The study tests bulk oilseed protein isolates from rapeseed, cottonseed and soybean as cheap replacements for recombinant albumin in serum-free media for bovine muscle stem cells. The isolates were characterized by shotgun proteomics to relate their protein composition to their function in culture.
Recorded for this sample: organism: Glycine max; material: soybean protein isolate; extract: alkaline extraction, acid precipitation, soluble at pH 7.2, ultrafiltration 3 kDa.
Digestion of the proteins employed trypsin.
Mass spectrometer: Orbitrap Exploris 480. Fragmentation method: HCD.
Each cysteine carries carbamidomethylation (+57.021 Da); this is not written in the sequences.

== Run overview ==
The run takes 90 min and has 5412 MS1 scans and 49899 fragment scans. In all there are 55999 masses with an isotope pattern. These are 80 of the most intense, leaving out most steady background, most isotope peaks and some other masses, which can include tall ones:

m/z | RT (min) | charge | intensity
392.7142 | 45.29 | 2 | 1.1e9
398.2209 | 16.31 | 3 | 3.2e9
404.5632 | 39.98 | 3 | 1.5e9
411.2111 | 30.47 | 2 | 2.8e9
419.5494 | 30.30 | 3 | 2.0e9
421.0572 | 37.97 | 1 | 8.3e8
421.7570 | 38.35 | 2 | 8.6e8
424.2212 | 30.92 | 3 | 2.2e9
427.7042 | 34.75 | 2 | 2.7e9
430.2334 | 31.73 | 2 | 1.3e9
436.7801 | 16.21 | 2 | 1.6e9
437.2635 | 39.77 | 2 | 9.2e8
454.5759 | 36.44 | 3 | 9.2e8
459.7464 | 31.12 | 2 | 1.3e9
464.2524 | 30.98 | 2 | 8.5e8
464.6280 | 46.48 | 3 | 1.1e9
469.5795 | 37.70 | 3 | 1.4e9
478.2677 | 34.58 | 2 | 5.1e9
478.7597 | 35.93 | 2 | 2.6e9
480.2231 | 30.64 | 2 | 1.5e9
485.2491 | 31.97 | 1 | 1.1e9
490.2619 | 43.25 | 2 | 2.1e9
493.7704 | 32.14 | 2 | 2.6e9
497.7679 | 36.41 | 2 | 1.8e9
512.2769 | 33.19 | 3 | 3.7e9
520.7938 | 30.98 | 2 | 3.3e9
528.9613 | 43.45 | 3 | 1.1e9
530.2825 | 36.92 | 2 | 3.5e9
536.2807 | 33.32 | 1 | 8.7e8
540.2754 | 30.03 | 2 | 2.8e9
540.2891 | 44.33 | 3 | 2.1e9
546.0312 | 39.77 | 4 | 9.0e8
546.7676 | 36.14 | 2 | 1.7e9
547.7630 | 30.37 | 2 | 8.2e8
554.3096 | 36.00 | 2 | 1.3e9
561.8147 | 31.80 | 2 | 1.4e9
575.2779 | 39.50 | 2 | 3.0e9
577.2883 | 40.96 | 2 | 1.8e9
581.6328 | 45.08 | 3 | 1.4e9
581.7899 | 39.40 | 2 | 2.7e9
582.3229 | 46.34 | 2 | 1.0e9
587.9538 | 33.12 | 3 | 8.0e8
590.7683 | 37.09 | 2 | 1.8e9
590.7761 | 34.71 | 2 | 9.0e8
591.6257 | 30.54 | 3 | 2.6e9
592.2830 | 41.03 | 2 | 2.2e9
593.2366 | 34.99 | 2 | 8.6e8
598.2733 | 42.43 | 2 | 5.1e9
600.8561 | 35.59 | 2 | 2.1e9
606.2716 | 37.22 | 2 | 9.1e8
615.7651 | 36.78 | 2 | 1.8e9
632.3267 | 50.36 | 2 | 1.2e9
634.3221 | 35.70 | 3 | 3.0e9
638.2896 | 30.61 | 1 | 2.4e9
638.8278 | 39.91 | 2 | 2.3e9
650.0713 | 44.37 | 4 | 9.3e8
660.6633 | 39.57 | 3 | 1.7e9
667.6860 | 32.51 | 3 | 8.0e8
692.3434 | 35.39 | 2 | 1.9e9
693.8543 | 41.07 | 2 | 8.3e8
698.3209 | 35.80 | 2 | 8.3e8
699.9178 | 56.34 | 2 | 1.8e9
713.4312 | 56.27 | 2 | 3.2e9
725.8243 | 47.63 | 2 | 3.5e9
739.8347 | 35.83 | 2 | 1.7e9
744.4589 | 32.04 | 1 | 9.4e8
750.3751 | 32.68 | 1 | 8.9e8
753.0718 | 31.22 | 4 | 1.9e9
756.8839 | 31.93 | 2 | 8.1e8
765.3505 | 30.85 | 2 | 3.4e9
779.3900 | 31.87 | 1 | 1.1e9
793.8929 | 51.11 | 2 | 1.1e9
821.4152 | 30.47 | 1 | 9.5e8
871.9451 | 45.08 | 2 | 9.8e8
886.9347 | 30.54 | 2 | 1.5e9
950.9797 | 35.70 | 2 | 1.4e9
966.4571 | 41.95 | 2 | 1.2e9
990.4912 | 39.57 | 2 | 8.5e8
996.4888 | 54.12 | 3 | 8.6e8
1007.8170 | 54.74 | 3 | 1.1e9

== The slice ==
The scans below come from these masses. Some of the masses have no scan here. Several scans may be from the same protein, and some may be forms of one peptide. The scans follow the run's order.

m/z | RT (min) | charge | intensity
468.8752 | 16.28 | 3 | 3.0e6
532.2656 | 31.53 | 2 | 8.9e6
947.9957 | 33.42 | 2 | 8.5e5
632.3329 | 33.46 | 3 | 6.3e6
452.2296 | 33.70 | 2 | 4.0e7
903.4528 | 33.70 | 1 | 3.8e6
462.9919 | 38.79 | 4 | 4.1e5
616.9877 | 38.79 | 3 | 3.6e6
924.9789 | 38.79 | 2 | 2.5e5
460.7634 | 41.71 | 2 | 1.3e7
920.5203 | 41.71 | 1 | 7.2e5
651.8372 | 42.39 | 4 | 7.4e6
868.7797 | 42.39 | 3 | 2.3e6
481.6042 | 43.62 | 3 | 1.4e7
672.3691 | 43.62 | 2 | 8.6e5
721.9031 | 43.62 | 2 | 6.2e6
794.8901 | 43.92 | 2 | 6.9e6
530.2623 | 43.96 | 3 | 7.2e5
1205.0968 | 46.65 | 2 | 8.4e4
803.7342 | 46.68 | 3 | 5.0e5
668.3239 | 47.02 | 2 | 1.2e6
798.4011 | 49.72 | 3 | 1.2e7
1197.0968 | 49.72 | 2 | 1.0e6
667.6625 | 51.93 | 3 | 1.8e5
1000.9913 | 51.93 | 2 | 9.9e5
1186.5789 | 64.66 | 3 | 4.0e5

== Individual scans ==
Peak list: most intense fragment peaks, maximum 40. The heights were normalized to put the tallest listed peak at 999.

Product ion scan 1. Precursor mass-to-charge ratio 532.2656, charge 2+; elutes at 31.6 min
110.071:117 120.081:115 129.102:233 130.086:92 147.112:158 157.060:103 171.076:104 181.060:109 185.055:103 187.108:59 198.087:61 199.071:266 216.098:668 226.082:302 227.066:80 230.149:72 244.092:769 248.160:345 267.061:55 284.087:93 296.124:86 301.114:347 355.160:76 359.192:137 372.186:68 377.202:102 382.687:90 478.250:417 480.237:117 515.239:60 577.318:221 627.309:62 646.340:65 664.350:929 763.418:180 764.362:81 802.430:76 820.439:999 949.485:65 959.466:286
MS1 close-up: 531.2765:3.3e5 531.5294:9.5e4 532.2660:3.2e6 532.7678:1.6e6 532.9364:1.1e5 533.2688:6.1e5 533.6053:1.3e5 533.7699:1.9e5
Proposed sequence: NEGVSVTETK, secure, 99%
From: SMP domain-containing protein (LOC100809281, I1L849)
Assigned peaks:
- 820.439: y8
- 664.350: y6
- 244.092: b2
- 216.098: a2
- 478.250: y4
- 301.114: b3
- 248.160: y2
- 226.082: b2-18
- 129.102: y1-18
- 577.318: y5
- 763.418: y7
- 147.112: y1
- 359.192: y3-18
- 377.202: y3
- 284.087: b3-17
- 130.086: y1-17
- 227.066: b2-17
- 802.430: y8-18
- 230.149: y2-18
- 949.485: y9
- 646.340: y6-18
- 187.108: int VS

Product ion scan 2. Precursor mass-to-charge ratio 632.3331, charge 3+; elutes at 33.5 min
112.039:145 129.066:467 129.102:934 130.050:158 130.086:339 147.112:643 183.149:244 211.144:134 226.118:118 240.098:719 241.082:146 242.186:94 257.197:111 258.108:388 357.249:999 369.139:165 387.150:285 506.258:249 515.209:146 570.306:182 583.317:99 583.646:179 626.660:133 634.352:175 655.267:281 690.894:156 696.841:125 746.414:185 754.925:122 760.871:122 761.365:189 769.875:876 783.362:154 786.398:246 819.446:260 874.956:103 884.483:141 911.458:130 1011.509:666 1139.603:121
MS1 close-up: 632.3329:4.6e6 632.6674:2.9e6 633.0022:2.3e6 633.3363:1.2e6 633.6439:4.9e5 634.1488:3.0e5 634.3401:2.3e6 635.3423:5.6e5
Proposed sequence: (+42.01)-SQEQLKKPQGEQDPIK, secure, 99%
From: SMP domain-containing protein (LOC100809281, I1L849)
Assigned peaks:
- 357.249: y3
- 129.102: y1-18
- 769.875: b13^2
- 240.098: b2-18
- 1011.509: y9
- 147.112: y1
- 258.108: b2
- 130.086: y1-17
- 387.150: b3
- 655.267: int PQGEQD
- 819.446: y14^2
- 506.258: y9^2
- 786.398: y7
- 183.149: int PI-28
- 761.365: b13-17^2
- 746.414: y13-17^2
- 570.306: y10^2
- 634.352: y11^2
- 369.139: b3-18
- 130.050: b1
- 690.894: y12^2
- 241.082: b2-17
- 515.209: b4
- 884.483: b7
- 211.144: int PI
- 626.660: prec-17^3
- 754.925: y13^2
- 760.871: b13-18^2
- 1139.603: y10
- 226.118: int PQ
- 257.197: int KK
- 242.186: y2-18

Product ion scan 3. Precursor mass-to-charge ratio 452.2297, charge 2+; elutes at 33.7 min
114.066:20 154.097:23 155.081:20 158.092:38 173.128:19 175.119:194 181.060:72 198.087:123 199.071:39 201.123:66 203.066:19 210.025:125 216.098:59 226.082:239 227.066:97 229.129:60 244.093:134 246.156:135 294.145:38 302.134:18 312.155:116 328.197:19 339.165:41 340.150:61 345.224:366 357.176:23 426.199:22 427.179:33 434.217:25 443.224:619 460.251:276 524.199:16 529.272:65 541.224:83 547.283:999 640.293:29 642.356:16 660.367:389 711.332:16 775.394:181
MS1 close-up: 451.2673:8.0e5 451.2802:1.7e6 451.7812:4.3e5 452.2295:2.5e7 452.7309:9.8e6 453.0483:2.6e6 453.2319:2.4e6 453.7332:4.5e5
Proposed sequence: QDISDVAR, secure, 99%
From: SMP domain-containing protein (LOC100809281, I1L849)
Assigned peaks:
- 547.283: y5
- 443.224: prec-18^2
- 660.367: y6
- 345.224: y3
- 460.251: y4
- 226.082: b2-18
- 175.119: y1
- 775.394: y7
- 246.156: y2
- 244.093: b2
- 227.066: b2-17
- 541.224: b5-18
- 201.123: int IS
- 529.272: y5-18
- 340.150: b3-17
- 229.129: y2-17
- 216.098: a2
- 339.165: b3-18
- 158.092: y1-17
- 427.179: b4-17
- 640.293: b6-18
- 357.176: b3
- 426.199: b4-18
- 173.128: int IS-28
- 203.066: int SD
- 328.197: y3-17
- 302.134: int SDV
- 642.356: y6-18
- 711.332: b7-18

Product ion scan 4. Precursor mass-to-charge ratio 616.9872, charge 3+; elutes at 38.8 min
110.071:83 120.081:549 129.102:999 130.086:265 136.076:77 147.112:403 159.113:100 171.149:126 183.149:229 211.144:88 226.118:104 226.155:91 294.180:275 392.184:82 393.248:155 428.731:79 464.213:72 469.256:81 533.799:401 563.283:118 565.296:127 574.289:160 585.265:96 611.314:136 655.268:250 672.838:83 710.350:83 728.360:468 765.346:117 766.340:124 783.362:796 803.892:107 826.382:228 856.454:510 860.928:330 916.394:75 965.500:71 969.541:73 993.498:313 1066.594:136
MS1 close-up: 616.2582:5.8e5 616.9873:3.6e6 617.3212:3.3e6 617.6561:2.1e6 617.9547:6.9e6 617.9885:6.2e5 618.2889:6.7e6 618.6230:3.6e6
Proposed sequence: KPQGEQDPIKYGDVFK, secure, 99%
From: SMP domain-containing protein (LOC100809281, I1L849)
Assigned peaks:
- 129.102: y1-18
- 783.362: b7
- 120.081: imm. F
- 856.454: y7
- 728.360: y6
- 147.112: y1
- 533.799: y9^2
- 860.928: y15^2
- 993.498: b9
- 294.180: y2
- 130.086: y1-17
- 655.268: int PQGEQD
- 183.149: int PI-28
- 574.289: y15^3
- 393.248: y3
- 1066.594: y9
- 611.314: prec-17^3
- 565.296: y5
- 766.340: b7-17
- 765.346: b7-18
- 803.892: y14-17^2
- 226.118: int PQ
- 226.155: b2
- 211.144: int PI
- 710.350: y6-18
- 392.184: b7^2
- 428.731: y7^2
- 136.076: imm. Y
- 969.541: y8
- 464.213: int KYGD
- 965.500: a9

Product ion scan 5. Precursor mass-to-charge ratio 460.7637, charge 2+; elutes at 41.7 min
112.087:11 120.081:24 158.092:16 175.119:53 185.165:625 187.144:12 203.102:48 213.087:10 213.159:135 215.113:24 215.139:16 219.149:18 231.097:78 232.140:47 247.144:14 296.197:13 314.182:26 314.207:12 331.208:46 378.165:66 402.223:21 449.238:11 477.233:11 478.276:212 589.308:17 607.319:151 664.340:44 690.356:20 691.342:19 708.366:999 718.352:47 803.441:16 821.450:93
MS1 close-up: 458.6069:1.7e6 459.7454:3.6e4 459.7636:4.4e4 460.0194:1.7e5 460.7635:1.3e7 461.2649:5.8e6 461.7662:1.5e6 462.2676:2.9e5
Proposed sequence: VITEFVGR, secure, 99%
From: SMP domain-containing protein (LOC100809281, I1L849)
Assigned peaks:
- 708.366: y6
- 185.165: a2
- 478.276: y4
- 607.319: y5
- 213.159: b2
- 821.450: y7
- 231.097: int TE
- 378.165: int TEF
- 175.119: y1
- 203.102: int TE-28
- 232.140: y2
- 331.208: y3
- 314.182: y3-17
- 120.081: imm. F
- 215.113: y2-17
- 402.223: y7-18^2
- 690.356: y6-18
- 691.342: y6-17
- 219.149: int FV-28
- 589.308: y5-18
- 803.441: y7-18
- 215.139: int IT
- 158.092: y1-17
- 247.144: int FV
- 296.197: b3-18
- 314.207: b3
- 187.144: int IT-28
- 477.233: int TEFV
- 112.087: imm. R-17
- 213.087: int TE-18

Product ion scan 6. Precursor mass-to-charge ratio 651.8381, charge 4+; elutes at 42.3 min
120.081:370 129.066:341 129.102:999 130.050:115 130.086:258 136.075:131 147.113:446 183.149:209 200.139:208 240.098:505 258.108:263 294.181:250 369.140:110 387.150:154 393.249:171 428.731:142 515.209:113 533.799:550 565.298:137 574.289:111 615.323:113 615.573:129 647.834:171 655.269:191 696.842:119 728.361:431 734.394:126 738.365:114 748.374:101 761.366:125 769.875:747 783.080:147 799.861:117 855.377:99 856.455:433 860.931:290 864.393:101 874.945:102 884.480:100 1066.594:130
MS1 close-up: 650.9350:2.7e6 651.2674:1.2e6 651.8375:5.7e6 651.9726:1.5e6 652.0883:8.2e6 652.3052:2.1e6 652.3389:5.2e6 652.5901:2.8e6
Against scan 2, the neutral mass is about 709.35 Da heavier. Shared peaks include scan 2's b1, b2, b3, b4, b7, b13^2 and y1. Shifted by that mass, divided by the ion's charge: that scan's y3 to 1066.594 (y9 here), y9^2 to 860.931 (y15^2 here).
Proposed sequence: (+42.01)-SQEQLKKPQGEQDPIKYGDVFK, secure, 99%
From: SMP domain-containing protein (LOC100809281, I1L849)
Assigned peaks:
- 129.102: y1-18
- 769.875: b13^2
- 533.799: y9^2
- 240.098: b2-18
- 147.113: y1
- 856.455: y7
- 728.361: y6
- 120.081: imm. F
- 860.931: y15^2
- 258.108: b2
- 130.086: y1-17
- 294.181: y2
- 655.269: int PQGEQD
- 393.249: y3
- 387.150: b3
- 783.080: y20^3
- 428.731: y7^2
- 565.298: y5
- 136.075: imm. Y
- 1066.594: y9
- 761.366: b13-17^2
- 130.050: b1
- 515.209: b4
- 574.289: y15^3
- 369.140: b3-18
- 874.945: b15^2
- 748.374: y13^2
- 884.480: b7

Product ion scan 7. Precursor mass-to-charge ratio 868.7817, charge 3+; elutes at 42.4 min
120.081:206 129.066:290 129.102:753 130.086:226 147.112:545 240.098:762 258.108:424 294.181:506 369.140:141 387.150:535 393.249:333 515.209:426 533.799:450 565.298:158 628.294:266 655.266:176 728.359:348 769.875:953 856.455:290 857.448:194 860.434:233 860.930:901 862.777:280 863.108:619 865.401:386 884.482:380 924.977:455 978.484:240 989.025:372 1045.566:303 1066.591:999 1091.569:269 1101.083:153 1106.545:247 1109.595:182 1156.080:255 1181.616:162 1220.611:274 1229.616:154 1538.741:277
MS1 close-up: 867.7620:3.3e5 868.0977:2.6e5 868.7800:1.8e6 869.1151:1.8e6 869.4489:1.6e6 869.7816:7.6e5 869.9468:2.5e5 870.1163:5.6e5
The same neutral mass as scan 6, at another charge and at about the same time. The peaks in common include scan 6's y2, y3, y5, y6, y7, y9, y9^2 and y15^2.
Proposed sequence: (+42.01)-SQEQLKKPQGEQDPIKYGDVFK, secure, 99%
From: SMP domain-containing protein (LOC100809281, I1L849)
Assigned peaks:
- 1066.591: y9
- 769.875: b13^2
- 860.930: y15^2
- 240.098: b2-18
- 129.102: y1-18
- 863.108: prec-17^3
- 147.112: y1
- 387.150: b3
- 294.181: y2
- 924.977: y16^2
- 533.799: y9^2
- 515.209: b4
- 258.108: b2
- 884.482: b7
- 989.025: y17^2
- 728.359: y6
- 393.249: y3
- 1045.566: y18^2
- 856.455: y7
- 862.777: prec-18^3
- 1538.741: b13
- 1220.611: b21-18^2
- 628.294: b5
- 1156.080: b20^2
- 1106.545: b19^2
- 130.086: y1-17
- 120.081: imm. F
- 1109.595: b9
- 655.266: int PQGEQD
- 1181.616: y10
- 565.298: y5
- 1229.616: b21^2
- 1101.083: y19-17^2
- 369.140: b3-18

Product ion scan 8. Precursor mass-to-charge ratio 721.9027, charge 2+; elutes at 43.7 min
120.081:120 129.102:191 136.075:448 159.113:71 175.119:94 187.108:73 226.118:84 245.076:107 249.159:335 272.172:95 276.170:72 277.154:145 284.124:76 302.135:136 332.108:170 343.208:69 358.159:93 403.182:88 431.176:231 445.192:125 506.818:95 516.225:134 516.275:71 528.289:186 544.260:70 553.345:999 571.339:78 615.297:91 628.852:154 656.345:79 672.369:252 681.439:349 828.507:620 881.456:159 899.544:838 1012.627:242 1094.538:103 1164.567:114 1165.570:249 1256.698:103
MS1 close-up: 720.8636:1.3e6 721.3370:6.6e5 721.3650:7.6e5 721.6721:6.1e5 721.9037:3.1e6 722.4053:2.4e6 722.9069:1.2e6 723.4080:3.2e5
Proposed sequence: VSDELAFKPIAPR, secure, 99%
From: SMP domain-containing protein (LOC100809281, I1L849)
Assigned peaks:
- 553.345: y5
- 899.544: y8
- 828.507: y7
- 681.439: y6
- 672.369: y12^2
- 1012.627: y9
- 431.176: b4
- 332.108: int SDE
- 628.852: y11^2
- 302.135: b3
- 445.192: int SDEL
- 120.081: imm. F
- 245.076: int DE
- 1256.698: y11
- 272.172: y2
- 506.818: y9^2
- 175.119: y1
- 358.159: int DEL
- 615.297: b6
- 403.182: a4
- 571.339: y10^2
- 284.124: b3-18
- 187.108: b2
- 276.170: int FK
- 159.113: a2
- 544.260: b5
- 343.208: y3

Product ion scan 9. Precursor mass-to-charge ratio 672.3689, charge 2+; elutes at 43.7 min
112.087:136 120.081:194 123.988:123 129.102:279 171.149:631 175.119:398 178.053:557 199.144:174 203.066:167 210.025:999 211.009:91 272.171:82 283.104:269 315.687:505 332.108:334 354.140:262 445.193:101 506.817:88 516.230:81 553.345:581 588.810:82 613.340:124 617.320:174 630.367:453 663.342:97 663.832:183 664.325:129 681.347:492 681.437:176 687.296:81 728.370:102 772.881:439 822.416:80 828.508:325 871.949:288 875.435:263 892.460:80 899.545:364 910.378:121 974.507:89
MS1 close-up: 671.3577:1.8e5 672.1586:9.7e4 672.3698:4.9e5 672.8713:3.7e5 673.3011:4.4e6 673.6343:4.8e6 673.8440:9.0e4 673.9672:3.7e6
Against scan 8, this peptide measures about 99.07 Da lighter. The two peak together, so the shorter may have broken off the longer in the ion source. The peaks in common include scan 8's y1, y2, y5, y6, y7, y8 and y9^2. Moved by the same mass: scan 8's b3 to 203.066 (b2 here), b4 to 332.108 (b3 here), b5 to 445.193 (b4 here), b6 to 516.230 (b5 here).
Proposed sequence: SDELAFKPIAPR, secure, 99%
From: SMP domain-containing protein (LOC100809281, I1L849)
Assigned peaks:
- 553.345: y5
- 175.119: y1
- 899.545: y8
- 332.108: b3
- 828.508: y7
- 120.081: imm. F
- 681.437: y6
- 203.066: b2
- 112.087: imm. R-17
- 445.193: b4
- 506.817: y9^2
- 272.171: y2
- 516.230: b5

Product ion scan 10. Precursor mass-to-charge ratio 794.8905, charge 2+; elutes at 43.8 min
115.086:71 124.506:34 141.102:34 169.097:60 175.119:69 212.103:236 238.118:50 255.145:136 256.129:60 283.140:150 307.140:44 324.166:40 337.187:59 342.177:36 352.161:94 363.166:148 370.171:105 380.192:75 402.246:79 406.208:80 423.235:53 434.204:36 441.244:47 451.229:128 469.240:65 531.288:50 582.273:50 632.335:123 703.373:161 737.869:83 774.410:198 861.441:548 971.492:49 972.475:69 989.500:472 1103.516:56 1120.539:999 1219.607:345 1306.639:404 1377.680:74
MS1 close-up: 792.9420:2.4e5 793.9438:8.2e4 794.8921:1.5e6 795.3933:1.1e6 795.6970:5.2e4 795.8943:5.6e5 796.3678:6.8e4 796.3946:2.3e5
Proposed sequence: GGPASVMQSAATENLR, secure, 99%
From: SMP domain-containing protein (LOC100809281, I1L849)
Assigned peaks:
- 1120.539: y10
- 861.441: y8
- 989.500: y9
- 1306.639: y12
- 1219.607: y11
- 212.103: b3
- 774.410: y7
- 703.373: y6
- 283.140: b4
- 255.145: a4
- 451.229: b6-18
- 632.335: y5
- 370.171: b5
- 352.161: b5-18
- 737.869: y14^2
- 402.246: y3
- 1377.680: y13
- 175.119: y1
- 972.475: y9-17
- 469.240: b6
- 169.097: int PA
- 256.129: int PAS
- 1103.516: y10-17
- 582.273: b7-18
- 238.118: int PAS-18
- 531.288: y4
- 971.492: y9-18
- 441.244: a6
- 342.177: a5
- 141.102: int PA-28

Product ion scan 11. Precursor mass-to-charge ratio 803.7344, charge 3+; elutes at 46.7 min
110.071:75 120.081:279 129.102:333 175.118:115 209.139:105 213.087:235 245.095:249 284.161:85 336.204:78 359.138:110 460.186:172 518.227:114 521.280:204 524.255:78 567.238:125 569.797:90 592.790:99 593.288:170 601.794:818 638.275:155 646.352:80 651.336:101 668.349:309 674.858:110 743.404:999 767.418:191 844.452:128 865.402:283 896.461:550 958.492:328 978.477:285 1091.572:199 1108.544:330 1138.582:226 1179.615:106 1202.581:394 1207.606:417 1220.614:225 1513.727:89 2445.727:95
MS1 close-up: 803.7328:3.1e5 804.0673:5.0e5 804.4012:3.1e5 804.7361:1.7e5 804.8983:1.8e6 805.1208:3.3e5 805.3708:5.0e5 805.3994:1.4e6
Proposed sequence: HVVGQFVEPDVPM(+15.99)NTPGTALER, secure, 99%
From: SMP domain-containing protein (LOC100809281, I1L849)
Assigned peaks:
- 743.404: y7
- 601.794: y11^2
- 896.461: b8
- 1207.606: b11
- 1202.581: y11
- 1108.544: b10
- 958.492: y9
- 668.349: b6
- 120.081: imm. F
- 245.095: int PM(+15.99)
- 213.087: int PD
- 1138.582: y11-64
- 521.280: b5
- 767.418: b7
- 460.186: int PM(+15.99)NT
- 593.288: y11-17^2
- 844.452: y8
- 175.118: y1
- 359.138: int PM(+15.99)N
- 1179.615: a11
- 209.139: a2
- 651.336: y12^2
- 592.790: y11-18^2
- 569.797: y11-64^2
- 1513.727: y14
- 646.352: y6
- 336.204: b3
- 110.071: imm. H

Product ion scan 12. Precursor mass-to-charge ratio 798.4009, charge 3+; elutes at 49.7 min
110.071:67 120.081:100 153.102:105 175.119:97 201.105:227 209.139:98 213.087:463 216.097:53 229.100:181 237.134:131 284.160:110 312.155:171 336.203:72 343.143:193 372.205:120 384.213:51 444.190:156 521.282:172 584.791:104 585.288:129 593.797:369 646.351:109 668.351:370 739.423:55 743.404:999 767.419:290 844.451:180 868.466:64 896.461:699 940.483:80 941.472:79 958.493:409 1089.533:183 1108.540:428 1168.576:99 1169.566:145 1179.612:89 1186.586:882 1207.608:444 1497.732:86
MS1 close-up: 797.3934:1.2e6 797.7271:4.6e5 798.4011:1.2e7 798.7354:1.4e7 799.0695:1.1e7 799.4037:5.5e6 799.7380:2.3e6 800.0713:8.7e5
Compared with scan 11, the neutral mass is about 16.00 Da lighter. Shared peaks include scan 11's b8, b10, b11, y1, y6, y7, y8 and y9. Moved by the same mass, divided by the ion's charge: that scan's y11 to 1186.586, y11^2 to 593.797, y14 to 1497.732.
Proposed sequence: HVVGQFVEPDVPMNTPGTALER, secure, 99%
From: SMP domain-containing protein (LOC100809281, I1L849)
Assigned peaks:
- 743.404: y7
- 1186.586: y11
- 896.461: b8
- 213.087: int PD
- 1207.608: b11
- 1108.540: b10
- 958.493: y9
- 668.351: b6
- 593.797: y11^2
- 767.419: b7
- 201.105: int PM-28
- 343.143: int PMN
- 1089.533: y10
- 229.100: int PM
- 844.451: y8
- 521.282: b5
- 312.155: int PDV
- 444.190: int PMNT
- 1169.566: y11-17
- 237.134: b2
- 585.288: y11-17^2
- 372.205: y7^2
- 646.351: y6
- 584.791: y11-18^2
- 120.081: imm. F
- 1168.576: y11-18
- 209.139: a2
- 175.119: y1
- 1179.612: a11
- 1497.732: y14
- 940.483: y9-18
- 941.472: y9-17
- 336.203: b3
- 110.071: imm. H
- 868.466: a8
- 739.423: a7
- 216.097: int NT
- 384.213: b7^2

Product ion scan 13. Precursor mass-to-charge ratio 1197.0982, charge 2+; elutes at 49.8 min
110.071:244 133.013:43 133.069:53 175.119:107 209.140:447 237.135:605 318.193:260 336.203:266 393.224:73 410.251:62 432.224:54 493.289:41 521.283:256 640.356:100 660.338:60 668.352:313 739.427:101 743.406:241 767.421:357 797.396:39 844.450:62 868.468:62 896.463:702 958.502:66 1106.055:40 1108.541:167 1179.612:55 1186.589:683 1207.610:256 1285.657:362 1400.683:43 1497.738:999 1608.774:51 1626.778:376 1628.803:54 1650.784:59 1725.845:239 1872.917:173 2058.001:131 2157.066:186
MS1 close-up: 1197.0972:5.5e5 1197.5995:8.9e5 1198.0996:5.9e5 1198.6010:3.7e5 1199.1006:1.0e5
Same neutral mass as scan 12, in a different charge state and at about the same time. Shared peaks include that scan's b10, b11, y1, y7, y8, y9, y11 and y14.
Proposed sequence: HVVGQFVEPDVPMNTPGTALER, secure, 99%
From: SMP domain-containing protein (LOC100809281, I1L849)
Assigned peaks:
- 1497.738: y14
- 896.463: b8
- 1186.589: y11
- 237.135: b2
- 209.140: a2
- 1626.778: y15
- 1285.657: y12
- 767.421: b7
- 668.352: b6
- 336.203: b3
- 318.193: b3-18
- 1207.610: b11
- 521.283: b5
- 110.071: imm. H
- 743.406: y7
- 1725.845: y16
- 2157.066: y20
- 1872.917: y17
- 1108.541: b10
- 2058.001: y19
- 175.119: y1
- 739.427: a7
- 640.356: a6
- 393.224: b4
- 958.502: y9
- 844.450: y8
- 868.468: a8
- 1650.784: b15
- 1179.612: a11
- 432.224: int VGQF
- 1608.774: y15-18
- 1400.683: y13
- 493.289: a5

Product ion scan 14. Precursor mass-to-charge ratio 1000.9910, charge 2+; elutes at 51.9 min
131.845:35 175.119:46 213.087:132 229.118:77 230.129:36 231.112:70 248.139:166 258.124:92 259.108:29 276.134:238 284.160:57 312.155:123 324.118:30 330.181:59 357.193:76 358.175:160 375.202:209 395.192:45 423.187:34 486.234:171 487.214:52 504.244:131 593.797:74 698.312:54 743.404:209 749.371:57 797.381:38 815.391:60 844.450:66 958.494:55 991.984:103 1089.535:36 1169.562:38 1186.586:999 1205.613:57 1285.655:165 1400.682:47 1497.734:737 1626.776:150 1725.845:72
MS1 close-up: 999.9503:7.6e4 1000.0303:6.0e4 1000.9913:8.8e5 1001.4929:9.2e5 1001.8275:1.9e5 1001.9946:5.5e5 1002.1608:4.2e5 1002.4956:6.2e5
Compared with scan 12, the neutral mass is about 392.21 Da lighter. Shared peaks include that scan's y1, y7, y8, y9, y10, y11, y11^2 and y14. Moved by the same mass: scan 12's b6 to 276.134 (b2 here), b7 to 375.202 (b3 here), b8 to 504.244 (b4 here), b11 to 815.391 (b7 here).
Proposed sequence: QFVEPDVPMNTPGTALER, secure, 99%
From: SMP domain-containing protein (LOC100809281, I1L849)
Assigned peaks:
- 1186.586: y11
- 1497.734: y14
- 276.134: b2
- 375.202: b3
- 743.404: y7
- 486.234: b4-18
- 248.139: a2
- 1285.655: y12
- 358.175: b3-17
- 1626.776: y15
- 213.087: int PD
- 504.244: b4
- 312.155: int PDV
- 991.984: prec-18^2
- 258.124: b2-18
- 229.118: int VE
- 357.193: b3-18
- 593.797: y11^2
- 1725.845: y16
- 844.450: y8
- 815.391: b7
- 749.371: y14^2
- 958.494: y9
- 698.312: b6-18
- 487.214: b4-17
- 1400.682: y13
- 175.119: y1
- 797.381: b7-18
- 1169.562: y11-17
- 1089.535: y10
- 259.108: b2-17

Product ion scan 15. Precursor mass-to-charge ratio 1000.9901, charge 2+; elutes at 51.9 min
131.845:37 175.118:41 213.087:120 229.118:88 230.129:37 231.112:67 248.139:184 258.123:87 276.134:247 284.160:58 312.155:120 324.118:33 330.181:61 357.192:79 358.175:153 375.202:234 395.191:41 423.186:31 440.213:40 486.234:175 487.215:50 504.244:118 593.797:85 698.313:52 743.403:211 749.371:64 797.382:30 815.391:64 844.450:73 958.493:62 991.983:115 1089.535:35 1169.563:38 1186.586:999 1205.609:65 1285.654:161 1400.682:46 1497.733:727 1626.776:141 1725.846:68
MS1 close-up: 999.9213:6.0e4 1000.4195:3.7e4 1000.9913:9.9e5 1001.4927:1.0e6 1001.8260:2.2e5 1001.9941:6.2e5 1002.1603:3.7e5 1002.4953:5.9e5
Same precursor as scan 14 and at about the same time. Recurring here: that scan's y11, y11^2, y12, y13, y14, y14^2, y15 and y16.
Proposed sequence: QFVEPDVPMNTPGTALER, secure, 99%
From: SMP domain-containing protein (LOC100809281, I1L849)
Assigned peaks:
- 1186.586: y11
- 1497.733: y14
- 276.134: b2
- 375.202: b3
- 743.403: y7
- 248.139: a2
- 486.234: b4-18
- 1285.654: y12
- 358.175: b3-17
- 1626.776: y15
- 213.087: int PD
- 312.155: int PDV
- 504.244: b4
- 991.983: prec-18^2
- 229.118: int VE
- 258.123: b2-18
- 593.797: y11^2
- 357.192: b3-18
- 844.450: y8
- 1725.846: y16
- 749.371: y14^2
- 815.391: b7
- 958.493: y9
- 698.313: b6-18
- 487.215: b4-17
- 1400.682: y13
- 175.118: y1
- 1169.563: y11-17
- 1089.535: y10
- 797.382: b7-18

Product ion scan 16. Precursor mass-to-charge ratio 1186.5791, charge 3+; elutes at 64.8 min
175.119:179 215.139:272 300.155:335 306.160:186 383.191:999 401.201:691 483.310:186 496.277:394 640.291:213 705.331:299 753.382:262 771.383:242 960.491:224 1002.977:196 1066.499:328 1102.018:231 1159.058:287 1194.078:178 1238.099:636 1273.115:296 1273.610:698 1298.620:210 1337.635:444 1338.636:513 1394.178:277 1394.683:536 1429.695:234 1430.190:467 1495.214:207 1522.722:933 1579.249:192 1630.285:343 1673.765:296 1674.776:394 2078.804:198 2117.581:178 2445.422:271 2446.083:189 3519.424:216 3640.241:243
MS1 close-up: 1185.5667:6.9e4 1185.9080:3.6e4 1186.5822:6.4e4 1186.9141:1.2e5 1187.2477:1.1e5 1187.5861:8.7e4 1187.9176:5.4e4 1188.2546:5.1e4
Proposed sequence: DAITIGEALEASAIAGASDKPVDESDAAAIQAAEMR, probable, 90%
From: SMP domain-containing protein (LOC100809281, I1L849)
Assigned peaks:
- 383.191: b4-18
- 1522.722: y31^2
- 1273.610: y26^2 M+1
- 401.201: b4
- 1394.683: y28^2 M+1
- 1430.190: y29^2 M+1
- 1337.635: y27^2
- 496.277: b5-18
- 1674.776: y16 M+1
- 300.155: b3
- 1066.499: y21^2
- 705.331: y6
- 1273.115: y26^2
- 1673.765: y16
- 1394.178: y28^2
- 215.139: int IT
- 753.382: b8-18
- 771.383: b8
- 1429.695: y29^2
- 1102.018: y22^2
- 960.491: y9
- 306.160: y2
- 175.119: y1
- 1194.078: y24^2

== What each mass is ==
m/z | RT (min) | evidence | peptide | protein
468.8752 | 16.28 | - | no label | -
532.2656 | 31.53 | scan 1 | NEGVSVTETK | SMP domain-containing protein (I1L849)
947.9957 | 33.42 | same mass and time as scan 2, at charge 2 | (+42.01)-SQEQLKKPQGEQDPIK | SMP domain-containing protein (I1L849)
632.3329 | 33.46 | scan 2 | (+42.01)-SQEQLKKPQGEQDPIK | SMP domain-containing protein (I1L849)
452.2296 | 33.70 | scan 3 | QDISDVAR | SMP domain-containing protein (I1L849)
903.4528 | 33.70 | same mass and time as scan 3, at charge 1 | QDISDVAR | SMP domain-containing protein (I1L849)
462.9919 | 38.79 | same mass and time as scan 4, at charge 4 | KPQGEQDPIKYGDVFK | SMP domain-containing protein (I1L849)
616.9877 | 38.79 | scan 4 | KPQGEQDPIKYGDVFK | SMP domain-containing protein (I1L849)
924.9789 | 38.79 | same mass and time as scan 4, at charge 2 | KPQGEQDPIKYGDVFK | SMP domain-containing protein (I1L849)
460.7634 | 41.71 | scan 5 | VITEFVGR | SMP domain-containing protein (I1L849)
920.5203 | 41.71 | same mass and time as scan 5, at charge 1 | VITEFVGR | SMP domain-containing protein (I1L849)
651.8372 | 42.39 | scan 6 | (+42.01)-SQEQLKKPQGEQDPIKYGDVFK | SMP domain-containing protein (I1L849)
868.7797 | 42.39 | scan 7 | (+42.01)-SQEQLKKPQGEQDPIKYGDVFK | SMP domain-containing protein (I1L849)
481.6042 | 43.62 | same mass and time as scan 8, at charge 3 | VSDELAFKPIAPR | SMP domain-containing protein (I1L849)
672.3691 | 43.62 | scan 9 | SDELAFKPIAPR | SMP domain-containing protein (I1L849)
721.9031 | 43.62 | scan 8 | VSDELAFKPIAPR | SMP domain-containing protein (I1L849)
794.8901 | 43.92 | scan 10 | GGPASVMQSAATENLR | SMP domain-containing protein (I1L849)
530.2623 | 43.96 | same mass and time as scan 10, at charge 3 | GGPASVMQSAATENLR | SMP domain-containing protein (I1L849)
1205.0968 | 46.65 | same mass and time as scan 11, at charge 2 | HVVGQFVEPDVPM(+15.99)NTPGTALER | SMP domain-containing protein (I1L849)
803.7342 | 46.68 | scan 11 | HVVGQFVEPDVPM(+15.99)NTPGTALER | SMP domain-containing protein (I1L849)
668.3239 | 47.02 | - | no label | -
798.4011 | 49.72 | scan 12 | HVVGQFVEPDVPMNTPGTALER | SMP domain-containing protein (I1L849)
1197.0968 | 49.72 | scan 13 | HVVGQFVEPDVPMNTPGTALER | SMP domain-containing protein (I1L849)
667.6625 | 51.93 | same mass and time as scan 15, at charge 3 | QFVEPDVPMNTPGTALER | SMP domain-containing protein (I1L849)
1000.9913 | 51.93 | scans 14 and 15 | QFVEPDVPMNTPGTALER | SMP domain-containing protein (I1L849)
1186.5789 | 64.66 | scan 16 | DAITIGEALEASAIAGASDKPVDESDAAAIQAAEMR | SMP domain-containing protein (I1L849)

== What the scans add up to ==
- Scans 1, 2, 3, 4, 5, 6, 7, 8, 9, 10, 11, 12, 13, 14, 15 and 16: 12 peptides of SMP domain-containing protein (LOC100809281, I1L849). These scans cover residues 2-36, 55-70, 77-94 and 100-165 of its 262 residues.